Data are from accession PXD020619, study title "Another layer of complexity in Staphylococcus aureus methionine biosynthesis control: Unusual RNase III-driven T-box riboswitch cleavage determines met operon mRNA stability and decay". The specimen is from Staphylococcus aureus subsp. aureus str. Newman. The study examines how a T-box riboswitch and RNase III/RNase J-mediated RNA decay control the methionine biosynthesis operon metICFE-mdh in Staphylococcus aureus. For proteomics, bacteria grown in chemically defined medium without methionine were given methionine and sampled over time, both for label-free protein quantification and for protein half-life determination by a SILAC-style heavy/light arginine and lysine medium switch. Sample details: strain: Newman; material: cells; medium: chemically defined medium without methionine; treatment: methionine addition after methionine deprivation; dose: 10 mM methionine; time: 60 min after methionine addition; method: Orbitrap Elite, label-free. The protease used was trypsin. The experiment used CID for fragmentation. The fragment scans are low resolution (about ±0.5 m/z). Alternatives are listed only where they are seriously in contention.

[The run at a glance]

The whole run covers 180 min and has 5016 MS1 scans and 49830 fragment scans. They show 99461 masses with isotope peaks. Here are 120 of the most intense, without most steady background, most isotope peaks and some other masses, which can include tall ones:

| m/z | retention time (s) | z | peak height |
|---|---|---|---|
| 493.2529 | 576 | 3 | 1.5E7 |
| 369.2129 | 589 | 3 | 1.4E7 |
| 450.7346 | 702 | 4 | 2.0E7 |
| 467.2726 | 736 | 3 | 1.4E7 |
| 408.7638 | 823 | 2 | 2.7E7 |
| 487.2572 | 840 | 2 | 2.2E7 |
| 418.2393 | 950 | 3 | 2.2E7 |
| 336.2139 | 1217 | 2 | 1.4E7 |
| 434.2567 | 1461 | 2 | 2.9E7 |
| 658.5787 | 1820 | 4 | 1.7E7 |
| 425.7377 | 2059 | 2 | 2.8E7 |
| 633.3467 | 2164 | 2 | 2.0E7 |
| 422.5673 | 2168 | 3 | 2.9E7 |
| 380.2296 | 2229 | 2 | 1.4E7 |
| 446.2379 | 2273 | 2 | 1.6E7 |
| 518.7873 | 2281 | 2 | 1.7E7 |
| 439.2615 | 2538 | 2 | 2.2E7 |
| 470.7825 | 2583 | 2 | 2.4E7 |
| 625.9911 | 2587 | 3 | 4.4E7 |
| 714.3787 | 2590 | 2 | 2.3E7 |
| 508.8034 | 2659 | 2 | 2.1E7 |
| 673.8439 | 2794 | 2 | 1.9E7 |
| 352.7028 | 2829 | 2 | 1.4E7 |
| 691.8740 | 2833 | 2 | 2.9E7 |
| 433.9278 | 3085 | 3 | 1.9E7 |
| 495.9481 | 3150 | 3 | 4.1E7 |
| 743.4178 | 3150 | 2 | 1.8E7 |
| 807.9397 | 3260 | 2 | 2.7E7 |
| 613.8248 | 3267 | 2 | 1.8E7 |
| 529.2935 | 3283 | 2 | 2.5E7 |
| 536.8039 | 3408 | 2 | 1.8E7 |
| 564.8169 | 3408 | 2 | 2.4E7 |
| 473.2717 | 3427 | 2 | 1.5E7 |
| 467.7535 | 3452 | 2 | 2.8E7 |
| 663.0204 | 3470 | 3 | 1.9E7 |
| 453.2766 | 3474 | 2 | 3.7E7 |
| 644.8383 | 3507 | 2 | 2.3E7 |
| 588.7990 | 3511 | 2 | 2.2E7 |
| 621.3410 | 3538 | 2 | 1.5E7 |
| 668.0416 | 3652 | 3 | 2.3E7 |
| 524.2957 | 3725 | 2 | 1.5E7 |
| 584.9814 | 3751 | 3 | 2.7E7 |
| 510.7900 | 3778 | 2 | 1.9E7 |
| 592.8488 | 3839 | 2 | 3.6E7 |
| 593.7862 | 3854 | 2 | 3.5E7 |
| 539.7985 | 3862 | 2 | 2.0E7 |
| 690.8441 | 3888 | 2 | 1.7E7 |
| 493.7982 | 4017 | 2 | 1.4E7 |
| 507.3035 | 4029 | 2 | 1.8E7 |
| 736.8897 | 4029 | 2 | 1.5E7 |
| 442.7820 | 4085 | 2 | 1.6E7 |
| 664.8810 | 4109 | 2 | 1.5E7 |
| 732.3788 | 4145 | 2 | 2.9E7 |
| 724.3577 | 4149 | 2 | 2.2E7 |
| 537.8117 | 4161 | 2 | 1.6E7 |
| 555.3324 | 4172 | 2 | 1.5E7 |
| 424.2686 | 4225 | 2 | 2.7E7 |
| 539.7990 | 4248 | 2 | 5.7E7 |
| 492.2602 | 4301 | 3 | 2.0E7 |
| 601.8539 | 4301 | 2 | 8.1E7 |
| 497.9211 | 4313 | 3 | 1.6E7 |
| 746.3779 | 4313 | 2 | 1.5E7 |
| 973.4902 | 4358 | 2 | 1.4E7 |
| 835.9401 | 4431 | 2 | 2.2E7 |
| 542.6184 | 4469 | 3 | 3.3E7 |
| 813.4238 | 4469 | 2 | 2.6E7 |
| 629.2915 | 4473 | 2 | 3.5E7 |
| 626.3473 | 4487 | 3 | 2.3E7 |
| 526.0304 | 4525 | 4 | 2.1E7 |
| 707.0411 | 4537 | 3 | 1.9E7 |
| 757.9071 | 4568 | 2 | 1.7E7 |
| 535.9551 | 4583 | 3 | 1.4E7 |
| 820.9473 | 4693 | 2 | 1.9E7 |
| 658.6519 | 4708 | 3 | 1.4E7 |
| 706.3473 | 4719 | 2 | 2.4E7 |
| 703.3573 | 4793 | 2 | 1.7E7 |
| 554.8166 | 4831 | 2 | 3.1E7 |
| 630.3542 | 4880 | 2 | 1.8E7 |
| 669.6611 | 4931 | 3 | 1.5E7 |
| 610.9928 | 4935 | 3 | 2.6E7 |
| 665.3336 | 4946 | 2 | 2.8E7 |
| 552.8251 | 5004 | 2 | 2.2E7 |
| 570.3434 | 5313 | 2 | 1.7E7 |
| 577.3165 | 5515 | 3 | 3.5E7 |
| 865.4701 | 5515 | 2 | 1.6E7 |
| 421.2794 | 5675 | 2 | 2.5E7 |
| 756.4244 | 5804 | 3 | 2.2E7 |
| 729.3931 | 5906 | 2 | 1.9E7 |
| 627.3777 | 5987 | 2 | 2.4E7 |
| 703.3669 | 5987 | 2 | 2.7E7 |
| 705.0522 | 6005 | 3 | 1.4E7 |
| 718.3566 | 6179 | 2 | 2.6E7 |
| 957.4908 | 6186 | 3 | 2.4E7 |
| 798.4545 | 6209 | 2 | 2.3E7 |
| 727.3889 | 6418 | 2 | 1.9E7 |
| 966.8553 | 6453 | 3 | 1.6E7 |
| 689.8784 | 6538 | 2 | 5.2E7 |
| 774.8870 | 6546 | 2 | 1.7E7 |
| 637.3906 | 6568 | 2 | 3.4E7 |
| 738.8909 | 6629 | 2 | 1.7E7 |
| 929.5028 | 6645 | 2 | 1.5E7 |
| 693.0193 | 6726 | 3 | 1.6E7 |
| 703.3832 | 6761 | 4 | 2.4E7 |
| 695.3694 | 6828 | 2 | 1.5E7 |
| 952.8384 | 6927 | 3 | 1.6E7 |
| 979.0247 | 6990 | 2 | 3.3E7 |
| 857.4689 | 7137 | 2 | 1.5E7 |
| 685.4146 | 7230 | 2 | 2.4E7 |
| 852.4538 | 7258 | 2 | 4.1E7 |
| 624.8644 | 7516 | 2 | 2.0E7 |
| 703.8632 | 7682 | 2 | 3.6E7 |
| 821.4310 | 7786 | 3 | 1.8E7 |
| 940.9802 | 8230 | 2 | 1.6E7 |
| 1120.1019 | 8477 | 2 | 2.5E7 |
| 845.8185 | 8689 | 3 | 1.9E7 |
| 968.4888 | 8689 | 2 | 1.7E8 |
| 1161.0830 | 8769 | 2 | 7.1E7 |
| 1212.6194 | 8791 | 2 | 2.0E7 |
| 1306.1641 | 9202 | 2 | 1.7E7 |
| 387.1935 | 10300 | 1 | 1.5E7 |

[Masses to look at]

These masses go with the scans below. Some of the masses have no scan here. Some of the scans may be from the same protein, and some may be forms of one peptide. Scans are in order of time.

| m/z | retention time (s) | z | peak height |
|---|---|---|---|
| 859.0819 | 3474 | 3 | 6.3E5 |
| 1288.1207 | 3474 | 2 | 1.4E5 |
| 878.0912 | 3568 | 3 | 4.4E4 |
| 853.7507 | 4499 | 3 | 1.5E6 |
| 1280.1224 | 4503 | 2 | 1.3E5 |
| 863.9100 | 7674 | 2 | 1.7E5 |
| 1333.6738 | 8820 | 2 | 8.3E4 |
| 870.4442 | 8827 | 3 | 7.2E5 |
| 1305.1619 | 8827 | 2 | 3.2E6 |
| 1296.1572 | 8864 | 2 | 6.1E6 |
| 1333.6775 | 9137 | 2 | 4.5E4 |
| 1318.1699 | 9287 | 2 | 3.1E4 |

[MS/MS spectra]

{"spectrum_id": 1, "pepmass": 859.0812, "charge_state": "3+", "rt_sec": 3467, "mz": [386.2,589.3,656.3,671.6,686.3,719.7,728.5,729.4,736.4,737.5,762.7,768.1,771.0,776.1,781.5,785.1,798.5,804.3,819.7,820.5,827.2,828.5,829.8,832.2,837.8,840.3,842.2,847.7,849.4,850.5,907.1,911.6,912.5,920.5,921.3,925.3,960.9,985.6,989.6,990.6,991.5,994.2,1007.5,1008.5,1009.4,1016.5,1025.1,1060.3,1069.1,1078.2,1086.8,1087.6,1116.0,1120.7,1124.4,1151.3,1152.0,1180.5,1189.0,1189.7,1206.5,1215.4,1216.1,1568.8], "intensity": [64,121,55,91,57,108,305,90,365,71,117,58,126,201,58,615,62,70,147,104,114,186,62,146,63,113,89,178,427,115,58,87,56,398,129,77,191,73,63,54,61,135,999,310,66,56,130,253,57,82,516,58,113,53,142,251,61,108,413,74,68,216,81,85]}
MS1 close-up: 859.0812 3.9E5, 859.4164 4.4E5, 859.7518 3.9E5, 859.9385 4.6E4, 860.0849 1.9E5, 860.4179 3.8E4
Candidate: AQEQAQAIEKDENISALM[Oxidation]NAEQK
Conf.: very high, 99%
Fragment assignments: 386.2 (y3-H2O) | 589.3 (y5) | 656.3 (b6) | 671.6 (b12 2+) | 728.5 (b13 2+) | 736.4 (y6) | 737.5 (y6 M+1) | 776.1 (b14-H2O 2+) | 785.1 (b14 2+) | 828.5 (b15 2+) | 840.3 (b8) | 849.4 (y7) | 850.5 (y7 M+1) | 911.6 (b17-H2O 2+) | 920.5 (y8) | 925.3 (y16 2+) | 960.9 (y17 2+) | 989.6 (y9-H2O) | 994.2 (b18 2+) | 1007.5 (y9) | 1008.5 (y9 M+1) | 1060.3 (y19 2+) | 1086.8 (b20 2+) | 1120.7 (y10) | 1124.4 (y20 2+) | 1151.3 (b21 2+) | 1189.0 (y21 2+) | 1215.4 (b22 2+) | 1568.8 (b14)

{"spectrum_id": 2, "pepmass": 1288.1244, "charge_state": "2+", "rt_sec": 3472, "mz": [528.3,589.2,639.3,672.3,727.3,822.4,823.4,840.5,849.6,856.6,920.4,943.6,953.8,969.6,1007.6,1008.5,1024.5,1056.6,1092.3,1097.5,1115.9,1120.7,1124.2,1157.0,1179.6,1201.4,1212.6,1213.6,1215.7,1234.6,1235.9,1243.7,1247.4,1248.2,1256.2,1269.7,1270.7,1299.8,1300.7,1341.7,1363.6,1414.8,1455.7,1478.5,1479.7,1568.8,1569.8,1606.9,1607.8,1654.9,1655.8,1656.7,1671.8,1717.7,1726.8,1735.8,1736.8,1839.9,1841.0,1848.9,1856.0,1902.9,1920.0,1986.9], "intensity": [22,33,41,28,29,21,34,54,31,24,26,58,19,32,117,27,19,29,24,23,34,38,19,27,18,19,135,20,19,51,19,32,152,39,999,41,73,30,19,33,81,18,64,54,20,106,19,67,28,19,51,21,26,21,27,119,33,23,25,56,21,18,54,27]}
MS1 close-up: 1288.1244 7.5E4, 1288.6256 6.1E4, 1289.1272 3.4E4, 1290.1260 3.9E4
Same neutral mass as scan 1, at another charge and at about the same time. Recurring here: that scan's b8, b14, y5, y7, y8, y9 and y10.
Candidate: AQEQAQAIEKDENISALM[Oxidation]NAEQK
Conf.: very high, 99%
Fragment assignments: 528.3 (b5) | 589.2 (y5) | 639.3 (b6-NH3) | 727.3 (b7) | 822.4 (b8-H2O) | 823.4 (b8-NH3) | 840.5 (b8) | 849.6 (y7) | 920.4 (y8) | 969.6 (b9) | 1007.6 (y9) | 1008.5 (y9 M+1) | 1097.5 (b10) | 1120.7 (y10) | 1212.6 (b11) | 1213.6 (b11 M+1) | 1234.6 (y11) | 1341.7 (b12) | 1363.6 (y12) | 1455.7 (b13) | 1568.8 (b14) | 1569.8 (b14 M+1) | 1606.9 (y14) | 1607.8 (y14 M+1) | 1655.8 (b15) | 1656.7 (b15 M+1) | 1726.8 (b16) | 1735.8 (y15) | 1736.8 (y15 M+1) | 1839.9 (b17) | 1841.0 (b17 M+1) | 1848.9 (y16) | 1902.9 (y17-NH3) | 1920.0 (y17) | 1986.9 (b18)

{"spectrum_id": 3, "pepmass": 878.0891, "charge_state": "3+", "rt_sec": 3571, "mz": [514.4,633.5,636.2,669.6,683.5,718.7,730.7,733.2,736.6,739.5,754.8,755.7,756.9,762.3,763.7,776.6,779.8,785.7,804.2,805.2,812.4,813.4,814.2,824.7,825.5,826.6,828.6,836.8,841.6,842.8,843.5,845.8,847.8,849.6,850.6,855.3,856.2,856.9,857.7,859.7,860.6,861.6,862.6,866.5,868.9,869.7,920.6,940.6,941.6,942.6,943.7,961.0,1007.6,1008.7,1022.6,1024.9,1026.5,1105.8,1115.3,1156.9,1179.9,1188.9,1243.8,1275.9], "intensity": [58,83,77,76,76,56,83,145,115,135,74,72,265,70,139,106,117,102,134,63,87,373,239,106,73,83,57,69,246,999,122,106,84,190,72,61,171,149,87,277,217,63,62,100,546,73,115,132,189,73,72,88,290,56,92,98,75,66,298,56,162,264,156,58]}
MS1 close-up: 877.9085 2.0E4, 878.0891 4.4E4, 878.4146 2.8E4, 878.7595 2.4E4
Compared with scan 2, the neutral mass is about 57.01 Da heavier. Recurring here: that scan's y7, y8 and y9. Moved by the same mass: that scan's b9 to 1026.5.
Candidate: [Carbamidomethyl]-AQEQAQAIEKDENISALM[Oxidation]NAEQK
Conf.: moderate, 65%
Fragment assignments: 514.4 (b4) | 736.6 (y6) | 756.9 (b13 2+) | 804.2 (y14 2+) | 813.4 (b14 2+) | 849.6 (y7) | 850.6 (y7 M+1) | 856.9 (b15 2+) | 868.9 (y15 2+) | 920.6 (y8) | 961.0 (y17 2+) | 1007.6 (y9) | 1022.6 (b18 2+) | 1024.9 (y18 2+) | 1026.5 (b9) | 1115.3 (b20 2+ or y20-H2O 2+) | 1179.9 (b21 2+ or y21-H2O 2+) | 1188.9 (y21 2+) | 1243.8 (b22 2+ or y22-H2O 2+)

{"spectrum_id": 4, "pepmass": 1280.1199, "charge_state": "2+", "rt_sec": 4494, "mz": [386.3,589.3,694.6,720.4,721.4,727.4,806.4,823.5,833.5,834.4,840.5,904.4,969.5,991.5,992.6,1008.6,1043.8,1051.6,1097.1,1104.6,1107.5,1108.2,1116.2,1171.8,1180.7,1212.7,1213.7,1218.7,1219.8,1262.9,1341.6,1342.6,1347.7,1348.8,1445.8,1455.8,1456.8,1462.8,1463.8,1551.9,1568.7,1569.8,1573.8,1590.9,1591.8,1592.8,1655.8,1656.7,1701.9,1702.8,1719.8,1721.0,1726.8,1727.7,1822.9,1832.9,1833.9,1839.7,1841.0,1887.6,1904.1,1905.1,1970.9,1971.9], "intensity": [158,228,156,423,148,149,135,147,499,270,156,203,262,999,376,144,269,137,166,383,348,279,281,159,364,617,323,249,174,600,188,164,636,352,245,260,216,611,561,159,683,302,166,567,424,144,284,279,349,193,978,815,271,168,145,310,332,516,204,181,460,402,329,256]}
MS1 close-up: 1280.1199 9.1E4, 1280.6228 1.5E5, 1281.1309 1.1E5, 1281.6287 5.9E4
Compared with scan 1, this peptide measures about 16.00 Da lighter. Shared peaks include that scan's b8, b14 and y5. Moved by the same mass: scan 1's y6 to 720.4, y7 to 833.5, y8 to 904.4, y9 to 991.5, y10 to 1104.6.
Candidate: AQEQAQAIEKDENISALMNAEQK
Conf.: very high, 99%
Fragment assignments: 386.3 (y3-H2O) | 589.3 (y5) | 720.4 (y6) | 721.4 (y6 M+1) | 727.4 (b7) | 823.5 (b8-NH3) | 833.5 (y7) | 834.4 (y7 M+1) | 840.5 (b8) | 904.4 (y8) | 969.5 (b9) | 991.5 (y9) | 992.6 (y9 M+1) | 1104.6 (y10) | 1116.2 (y20 2+) | 1180.7 (y21 2+) | 1212.7 (b11) | 1213.7 (b11 M+1) | 1218.7 (y11) | 1219.8 (y11 M+1) | 1341.6 (b12) | 1342.6 (b12 M+1) | 1347.7 (y12) | 1348.8 (y12 M+1) | 1445.8 (y13-NH3) | 1455.8 (b13) | 1456.8 (b13 M+1) | 1462.8 (y13) | 1463.8 (y13 M+1) | 1568.7 (b14) | 1569.8 (b14 M+1) | 1573.8 (y14-NH3) | 1590.9 (y14) | 1591.8 (y14 M+1) | 1655.8 (b15) | 1656.7 (b15 M+1) | 1719.8 (y15) | 1721.0 (y15 M+1) | 1726.8 (b16) | 1727.7 (b16 M+1) | 1822.9 (b17-NH3) | 1832.9 (y16) | 1833.9 (y16 M+1) | 1904.1 (y17) | 1905.1 (y17 M+1) | 1970.9 (b18) | 1971.9 (b18 M+1)

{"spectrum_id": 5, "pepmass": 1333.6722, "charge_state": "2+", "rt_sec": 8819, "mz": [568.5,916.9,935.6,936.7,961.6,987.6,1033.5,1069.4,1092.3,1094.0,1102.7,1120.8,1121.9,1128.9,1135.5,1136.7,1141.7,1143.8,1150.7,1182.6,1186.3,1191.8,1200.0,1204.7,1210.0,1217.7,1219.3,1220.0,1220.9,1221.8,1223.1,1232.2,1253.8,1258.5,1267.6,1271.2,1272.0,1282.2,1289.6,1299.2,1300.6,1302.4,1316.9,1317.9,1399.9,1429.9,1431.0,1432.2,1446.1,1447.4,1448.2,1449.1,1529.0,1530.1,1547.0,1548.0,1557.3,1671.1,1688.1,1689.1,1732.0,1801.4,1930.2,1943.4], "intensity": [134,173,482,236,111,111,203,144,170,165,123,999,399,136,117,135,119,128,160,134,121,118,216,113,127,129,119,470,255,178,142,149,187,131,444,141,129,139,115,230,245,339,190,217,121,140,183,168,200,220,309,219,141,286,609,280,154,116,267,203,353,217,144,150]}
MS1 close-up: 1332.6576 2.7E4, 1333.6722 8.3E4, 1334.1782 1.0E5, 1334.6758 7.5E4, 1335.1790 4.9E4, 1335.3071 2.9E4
Candidate: M[Oxidation]SQVFQEINQIIVK[Carbamidomethyl]PLDEIYAD
Conf.: low, 40%
Fragment assignments: 935.6 (y8) | 936.7 (y8 M+1) | 961.6 (b8-H2O) | 1094.0 (b18 2+ or b9) | 1102.7 (y9-H2O) | 1120.8 (y9) | 1121.9 (y9 M+1) | 1204.7 (b10-NH3) | 1220.0 (y10) | 1220.9 (y10 M+1) | 1267.6 (b21 2+) | 1316.9 (b11-H2O) | 1317.9 (b11-NH3) | 1429.9 (b12-H2O) | 1431.0 (b12-NH3) | 1446.1 (y12) | 1448.2 (b12) | 1449.1 (b12 M+1) | 1529.0 (b13-H2O) | 1530.1 (b13-NH3) | 1547.0 (b13) | 1548.0 (b13 M+1) | 1671.1 (y14-NH3) | 1688.1 (y14) | 1689.1 (y14 M+1) | 1732.0 (b14) | 1801.4 (y15) | 1930.2 (y16)

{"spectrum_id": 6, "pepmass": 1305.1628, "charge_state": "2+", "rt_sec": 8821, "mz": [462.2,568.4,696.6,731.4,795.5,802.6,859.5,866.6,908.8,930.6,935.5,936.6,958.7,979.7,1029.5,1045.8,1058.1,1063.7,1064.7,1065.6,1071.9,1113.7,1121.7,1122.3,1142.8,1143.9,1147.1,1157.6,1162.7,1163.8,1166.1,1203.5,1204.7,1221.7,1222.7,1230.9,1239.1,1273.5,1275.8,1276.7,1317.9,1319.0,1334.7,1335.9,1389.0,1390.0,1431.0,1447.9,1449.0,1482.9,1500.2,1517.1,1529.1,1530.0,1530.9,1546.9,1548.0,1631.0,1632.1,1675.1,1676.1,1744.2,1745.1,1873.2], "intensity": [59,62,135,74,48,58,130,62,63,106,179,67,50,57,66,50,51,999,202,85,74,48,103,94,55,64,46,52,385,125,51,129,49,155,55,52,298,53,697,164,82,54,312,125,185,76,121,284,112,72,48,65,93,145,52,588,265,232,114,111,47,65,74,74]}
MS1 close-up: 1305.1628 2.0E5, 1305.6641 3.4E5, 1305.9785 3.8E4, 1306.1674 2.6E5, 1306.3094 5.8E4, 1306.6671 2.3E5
Candidate: M[Oxidation]SQVFQEINQIIVKPLDEIYAD
Conf.: very high, 99%
Fragment assignments: 462.2 (b4) | 866.6 (b7) | 935.5 (y8) | 936.6 (y8 M+1) | 979.7 (b8) | 1045.8 (y9-H2O) | 1063.7 (y9) | 1064.7 (y9 M+1) | 1121.7 (b19 2+) | 1162.7 (y10) | 1163.8 (y10 M+1) | 1203.5 (b20 2+ or b10-H2O) | 1221.7 (b10) | 1222.7 (b10 M+1) | 1275.8 (y11) | 1276.7 (y11 M+1) | 1317.9 (b11-NH3) | 1319.0 (b11-NH3 M+1) | 1334.7 (b11) | 1335.9 (b11 M+1) | 1389.0 (y12) | 1390.0 (y12 M+1) | 1447.9 (b12) | 1449.0 (b12 M+1) | 1530.0 (b13-NH3) | 1530.9 (b13-NH3 M+1) | 1546.9 (b13) | 1548.0 (b13 M+1) | 1631.0 (y14) | 1632.1 (y14 M+1) | 1675.1 (b14) | 1676.1 (b14 M+1) | 1873.2 (y16)

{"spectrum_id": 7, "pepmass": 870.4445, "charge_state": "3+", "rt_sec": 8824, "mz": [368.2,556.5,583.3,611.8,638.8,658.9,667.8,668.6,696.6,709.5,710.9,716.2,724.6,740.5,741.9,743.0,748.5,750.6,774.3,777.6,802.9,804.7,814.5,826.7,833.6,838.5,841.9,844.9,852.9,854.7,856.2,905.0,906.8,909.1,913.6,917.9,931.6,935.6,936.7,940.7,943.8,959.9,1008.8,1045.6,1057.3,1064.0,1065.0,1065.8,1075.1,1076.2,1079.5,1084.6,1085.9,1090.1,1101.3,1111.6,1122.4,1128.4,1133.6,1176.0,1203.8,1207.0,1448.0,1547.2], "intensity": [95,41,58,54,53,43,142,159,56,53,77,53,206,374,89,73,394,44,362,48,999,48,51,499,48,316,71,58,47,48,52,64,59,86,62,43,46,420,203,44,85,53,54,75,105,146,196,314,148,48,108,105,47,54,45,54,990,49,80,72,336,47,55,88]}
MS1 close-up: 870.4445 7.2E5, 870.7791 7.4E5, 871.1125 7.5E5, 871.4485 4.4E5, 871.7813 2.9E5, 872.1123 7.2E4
Same neutral mass as scan 6, in a different charge state and at about the same time. The peaks in common include scan 6's b12, b13, y8 and y9.
Candidate: M[Oxidation]SQVFQEINQIIVKPLDEIYAD
Conf.: high, 90%
Fragment assignments: 368.2 (y3) | 638.8 (y11 2+) | 658.9 (b11-H2O 2+) | 667.8 (b11 2+) | 709.5 (a6) | 724.6 (b12 2+) | 774.3 (b13 2+) | 838.5 (y7) | 935.6 (y8) | 936.7 (y8 M+1) | 1045.6 (y9-H2O) | 1064.0 (y9) | 1065.0 (b18 2+) | 1448.0 (b12) | 1547.2 (b13)

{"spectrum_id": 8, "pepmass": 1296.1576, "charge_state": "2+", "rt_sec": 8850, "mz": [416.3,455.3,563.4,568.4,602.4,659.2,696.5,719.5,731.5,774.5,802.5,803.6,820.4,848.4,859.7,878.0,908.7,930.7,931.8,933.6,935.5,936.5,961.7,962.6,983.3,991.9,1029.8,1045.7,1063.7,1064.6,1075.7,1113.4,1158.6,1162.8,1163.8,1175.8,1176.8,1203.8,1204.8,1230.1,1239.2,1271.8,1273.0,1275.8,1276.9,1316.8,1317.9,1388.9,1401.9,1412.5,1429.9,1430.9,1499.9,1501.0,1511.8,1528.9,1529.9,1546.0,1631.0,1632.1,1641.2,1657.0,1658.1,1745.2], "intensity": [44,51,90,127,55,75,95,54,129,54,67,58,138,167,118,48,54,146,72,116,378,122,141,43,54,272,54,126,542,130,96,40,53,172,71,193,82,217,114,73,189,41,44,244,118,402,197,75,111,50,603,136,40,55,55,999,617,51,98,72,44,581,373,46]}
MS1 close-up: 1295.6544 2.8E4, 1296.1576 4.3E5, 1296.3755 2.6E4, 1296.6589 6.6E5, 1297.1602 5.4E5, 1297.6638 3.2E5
Candidate: M[Oxidation]SQVFQE[Dehydrated]INQIIVKPLDEIYAD
Conf.: low, 45%
Alternative assignments: M[Oxidation]S[Dehydrated]QVFQEINQIIVKPLDEIYAD (low, 40%)
Fragment assignments, taking the likeliest candidate: 719.5 (b6-H2O) | 848.4 (b7) | 933.6 (a8) | 935.5 (y8) | 936.5 (y8 M+1) | 961.7 (b8) | 962.6 (b8 M+1) | 991.9 (b17 2+) | 1045.7 (y9-H2O) | 1063.7 (y9) | 1064.6 (y9 M+1) | 1075.7 (b9) | 1162.8 (y10) | 1163.8 (y10 M+1) | 1175.8 (a10) | 1203.8 (b10) | 1204.8 (b10 M+1) | 1275.8 (y11) | 1276.9 (y11 M+1) | 1316.8 (b11) | 1317.9 (b11 M+1) | 1388.9 (y12) | 1401.9 (a12) | 1429.9 (b12) | 1430.9 (b12 M+1) | 1499.9 (y13-NH3) | 1501.0 (a13) | 1511.8 (b13-NH3) | 1528.9 (b13) | 1529.9 (b13 M+1) | 1631.0 (y14) | 1632.1 (y14 M+1) | 1657.0 (b14) | 1658.1 (b14 M+1)

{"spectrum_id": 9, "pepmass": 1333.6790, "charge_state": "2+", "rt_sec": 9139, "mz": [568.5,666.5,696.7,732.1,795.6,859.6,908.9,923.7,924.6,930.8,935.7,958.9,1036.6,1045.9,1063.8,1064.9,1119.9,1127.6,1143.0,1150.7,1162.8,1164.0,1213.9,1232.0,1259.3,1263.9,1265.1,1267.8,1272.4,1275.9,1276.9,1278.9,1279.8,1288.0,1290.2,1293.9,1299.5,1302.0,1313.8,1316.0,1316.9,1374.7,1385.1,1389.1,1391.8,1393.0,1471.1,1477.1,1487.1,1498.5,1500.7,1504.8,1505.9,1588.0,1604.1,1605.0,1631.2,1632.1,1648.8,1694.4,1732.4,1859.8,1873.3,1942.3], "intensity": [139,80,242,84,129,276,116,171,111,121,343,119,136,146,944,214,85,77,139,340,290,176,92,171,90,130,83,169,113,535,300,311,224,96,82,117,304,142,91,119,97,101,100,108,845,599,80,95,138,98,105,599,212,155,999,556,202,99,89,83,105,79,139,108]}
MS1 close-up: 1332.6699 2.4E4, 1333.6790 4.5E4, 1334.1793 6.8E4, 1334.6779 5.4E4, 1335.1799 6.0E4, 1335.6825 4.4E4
Compared with scan 7, this peptide measures about 57.03 Da heavier. Shared peaks include that scan's y8 and y9. Moved by the same mass: that scan's b12 to 1504.8, b13 to 1604.1.
Candidate: [Carbamidomethyl]-M[Oxidation]SQVFQEINQIIVKPLDEIYAD
Conf.: moderate, 70%
Fragment assignments: 666.5 (b5) | 923.7 (b7) | 924.6 (b7 M+1) | 935.7 (y8) | 1036.6 (b8) | 1063.8 (y9) | 1064.9 (y9 M+1) | 1150.7 (b9) | 1162.8 (y10) | 1164.0 (y10 M+1) | 1232.0 (y21 2+ or b20 2+) | 1275.9 (y11) | 1276.9 (y11 M+1) | 1278.9 (b10) | 1279.8 (b10 M+1) | 1374.7 (b11-NH3) | 1389.1 (y12) | 1391.8 (b11) | 1393.0 (b11 M+1) | 1487.1 (b12-H2O) | 1504.8 (b12) | 1505.9 (b12 M+1) | 1604.1 (b13) | 1605.0 (b13 M+1) | 1631.2 (y14) | 1632.1 (y14 M+1) | 1732.4 (b14) | 1873.3 (y16) | 1942.3 (b16)

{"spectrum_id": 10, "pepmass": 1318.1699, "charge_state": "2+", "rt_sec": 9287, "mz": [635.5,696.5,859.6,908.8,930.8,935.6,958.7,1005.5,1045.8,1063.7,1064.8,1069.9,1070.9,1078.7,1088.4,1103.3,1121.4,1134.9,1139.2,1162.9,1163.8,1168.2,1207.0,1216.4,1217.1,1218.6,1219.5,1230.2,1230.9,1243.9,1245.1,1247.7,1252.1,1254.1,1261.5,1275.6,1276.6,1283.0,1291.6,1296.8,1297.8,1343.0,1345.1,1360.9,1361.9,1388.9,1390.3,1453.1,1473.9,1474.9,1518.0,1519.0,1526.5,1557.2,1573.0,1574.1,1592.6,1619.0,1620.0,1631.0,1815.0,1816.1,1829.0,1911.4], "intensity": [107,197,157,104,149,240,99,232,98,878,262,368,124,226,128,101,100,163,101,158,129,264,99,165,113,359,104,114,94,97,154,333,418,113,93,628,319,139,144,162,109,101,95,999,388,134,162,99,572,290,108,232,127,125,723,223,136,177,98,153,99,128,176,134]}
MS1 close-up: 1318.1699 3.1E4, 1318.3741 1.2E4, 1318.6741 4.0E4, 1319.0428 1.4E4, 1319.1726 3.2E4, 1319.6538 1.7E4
Relative to scan 7, this peptide measures about 26.01 Da heavier. Shared peaks include scan 7's y8 and y9. Shifted by that mass: scan 7's b12 to 1473.9, b13 to 1573.0.
Candidate: [Delta:H(2)C(2)]-M[Oxidation]SQVFQEINQIIVKPLDEIYAD
Conf.: high, 85%
Fragment assignments: 635.5 (b5) | 935.6 (y8) | 1005.5 (b8) | 1063.7 (y9) | 1064.8 (y9 M+1) | 1134.9 (b19 2+) | 1162.9 (y10) | 1163.8 (y10 M+1) | 1216.4 (b20 2+) | 1247.7 (b10) | 1252.1 (b21 2+) | 1275.6 (y11) | 1276.6 (y11 M+1) | 1360.9 (b11) | 1361.9 (b11 M+1) | 1388.9 (y12) | 1473.9 (b12) | 1474.9 (b12 M+1) | 1573.0 (b13) | 1574.1 (b13 M+1) | 1631.0 (y14)

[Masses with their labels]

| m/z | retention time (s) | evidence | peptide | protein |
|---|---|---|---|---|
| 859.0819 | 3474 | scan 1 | AQEQAQAIEKDENISALM[Oxidation]NAEQK | NWMN_1737 |
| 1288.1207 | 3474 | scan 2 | AQEQAQAIEKDENISALM[Oxidation]NAEQK | NWMN_1737 |
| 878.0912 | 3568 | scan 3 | [Carbamidomethyl]-AQEQAQAIEKDENISALM[Oxidation]NAEQK (uncertain) | NWMN_1737, if the peptide is right |
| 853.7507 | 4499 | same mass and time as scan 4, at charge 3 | AQEQAQAIEKDENISALMNAEQK | NWMN_1737 |
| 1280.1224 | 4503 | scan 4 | AQEQAQAIEKDENISALMNAEQK | NWMN_1737 |
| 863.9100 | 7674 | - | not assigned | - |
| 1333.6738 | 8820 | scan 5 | M[Oxidation]SQVFQEINQIIVK[Carbamidomethyl]PLDEIYAD (only a guess) | NWMN_1737, if the peptide is right |
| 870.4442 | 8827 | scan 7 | M[Oxidation]SQVFQEINQIIVKPLDEIYAD | NWMN_1737 |
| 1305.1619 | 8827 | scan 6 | M[Oxidation]SQVFQEINQIIVKPLDEIYAD | NWMN_1737 |
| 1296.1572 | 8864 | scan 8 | M[Oxidation]SQVFQE[Dehydrated]INQIIVKPLDEIYAD (site uncertain) | NWMN_1737 |
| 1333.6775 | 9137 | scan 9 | [Carbamidomethyl]-M[Oxidation]SQVFQEINQIIVKPLDEIYAD (uncertain) | NWMN_1737, if the peptide is right |
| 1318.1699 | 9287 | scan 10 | [Delta:H(2)C(2)]-M[Oxidation]SQVFQEINQIIVKPLDEIYAD | NWMN_1737 |

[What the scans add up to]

- Scans 1, 2, 4, 6, 7, 8 and 10: 2 peptides of UPF0342 protein NWMN_1737 (NWMN_1737, A6QI27). These scans cover residues 70-114 of its 114 residues. Scans 3, 5 and 9 may belong here too.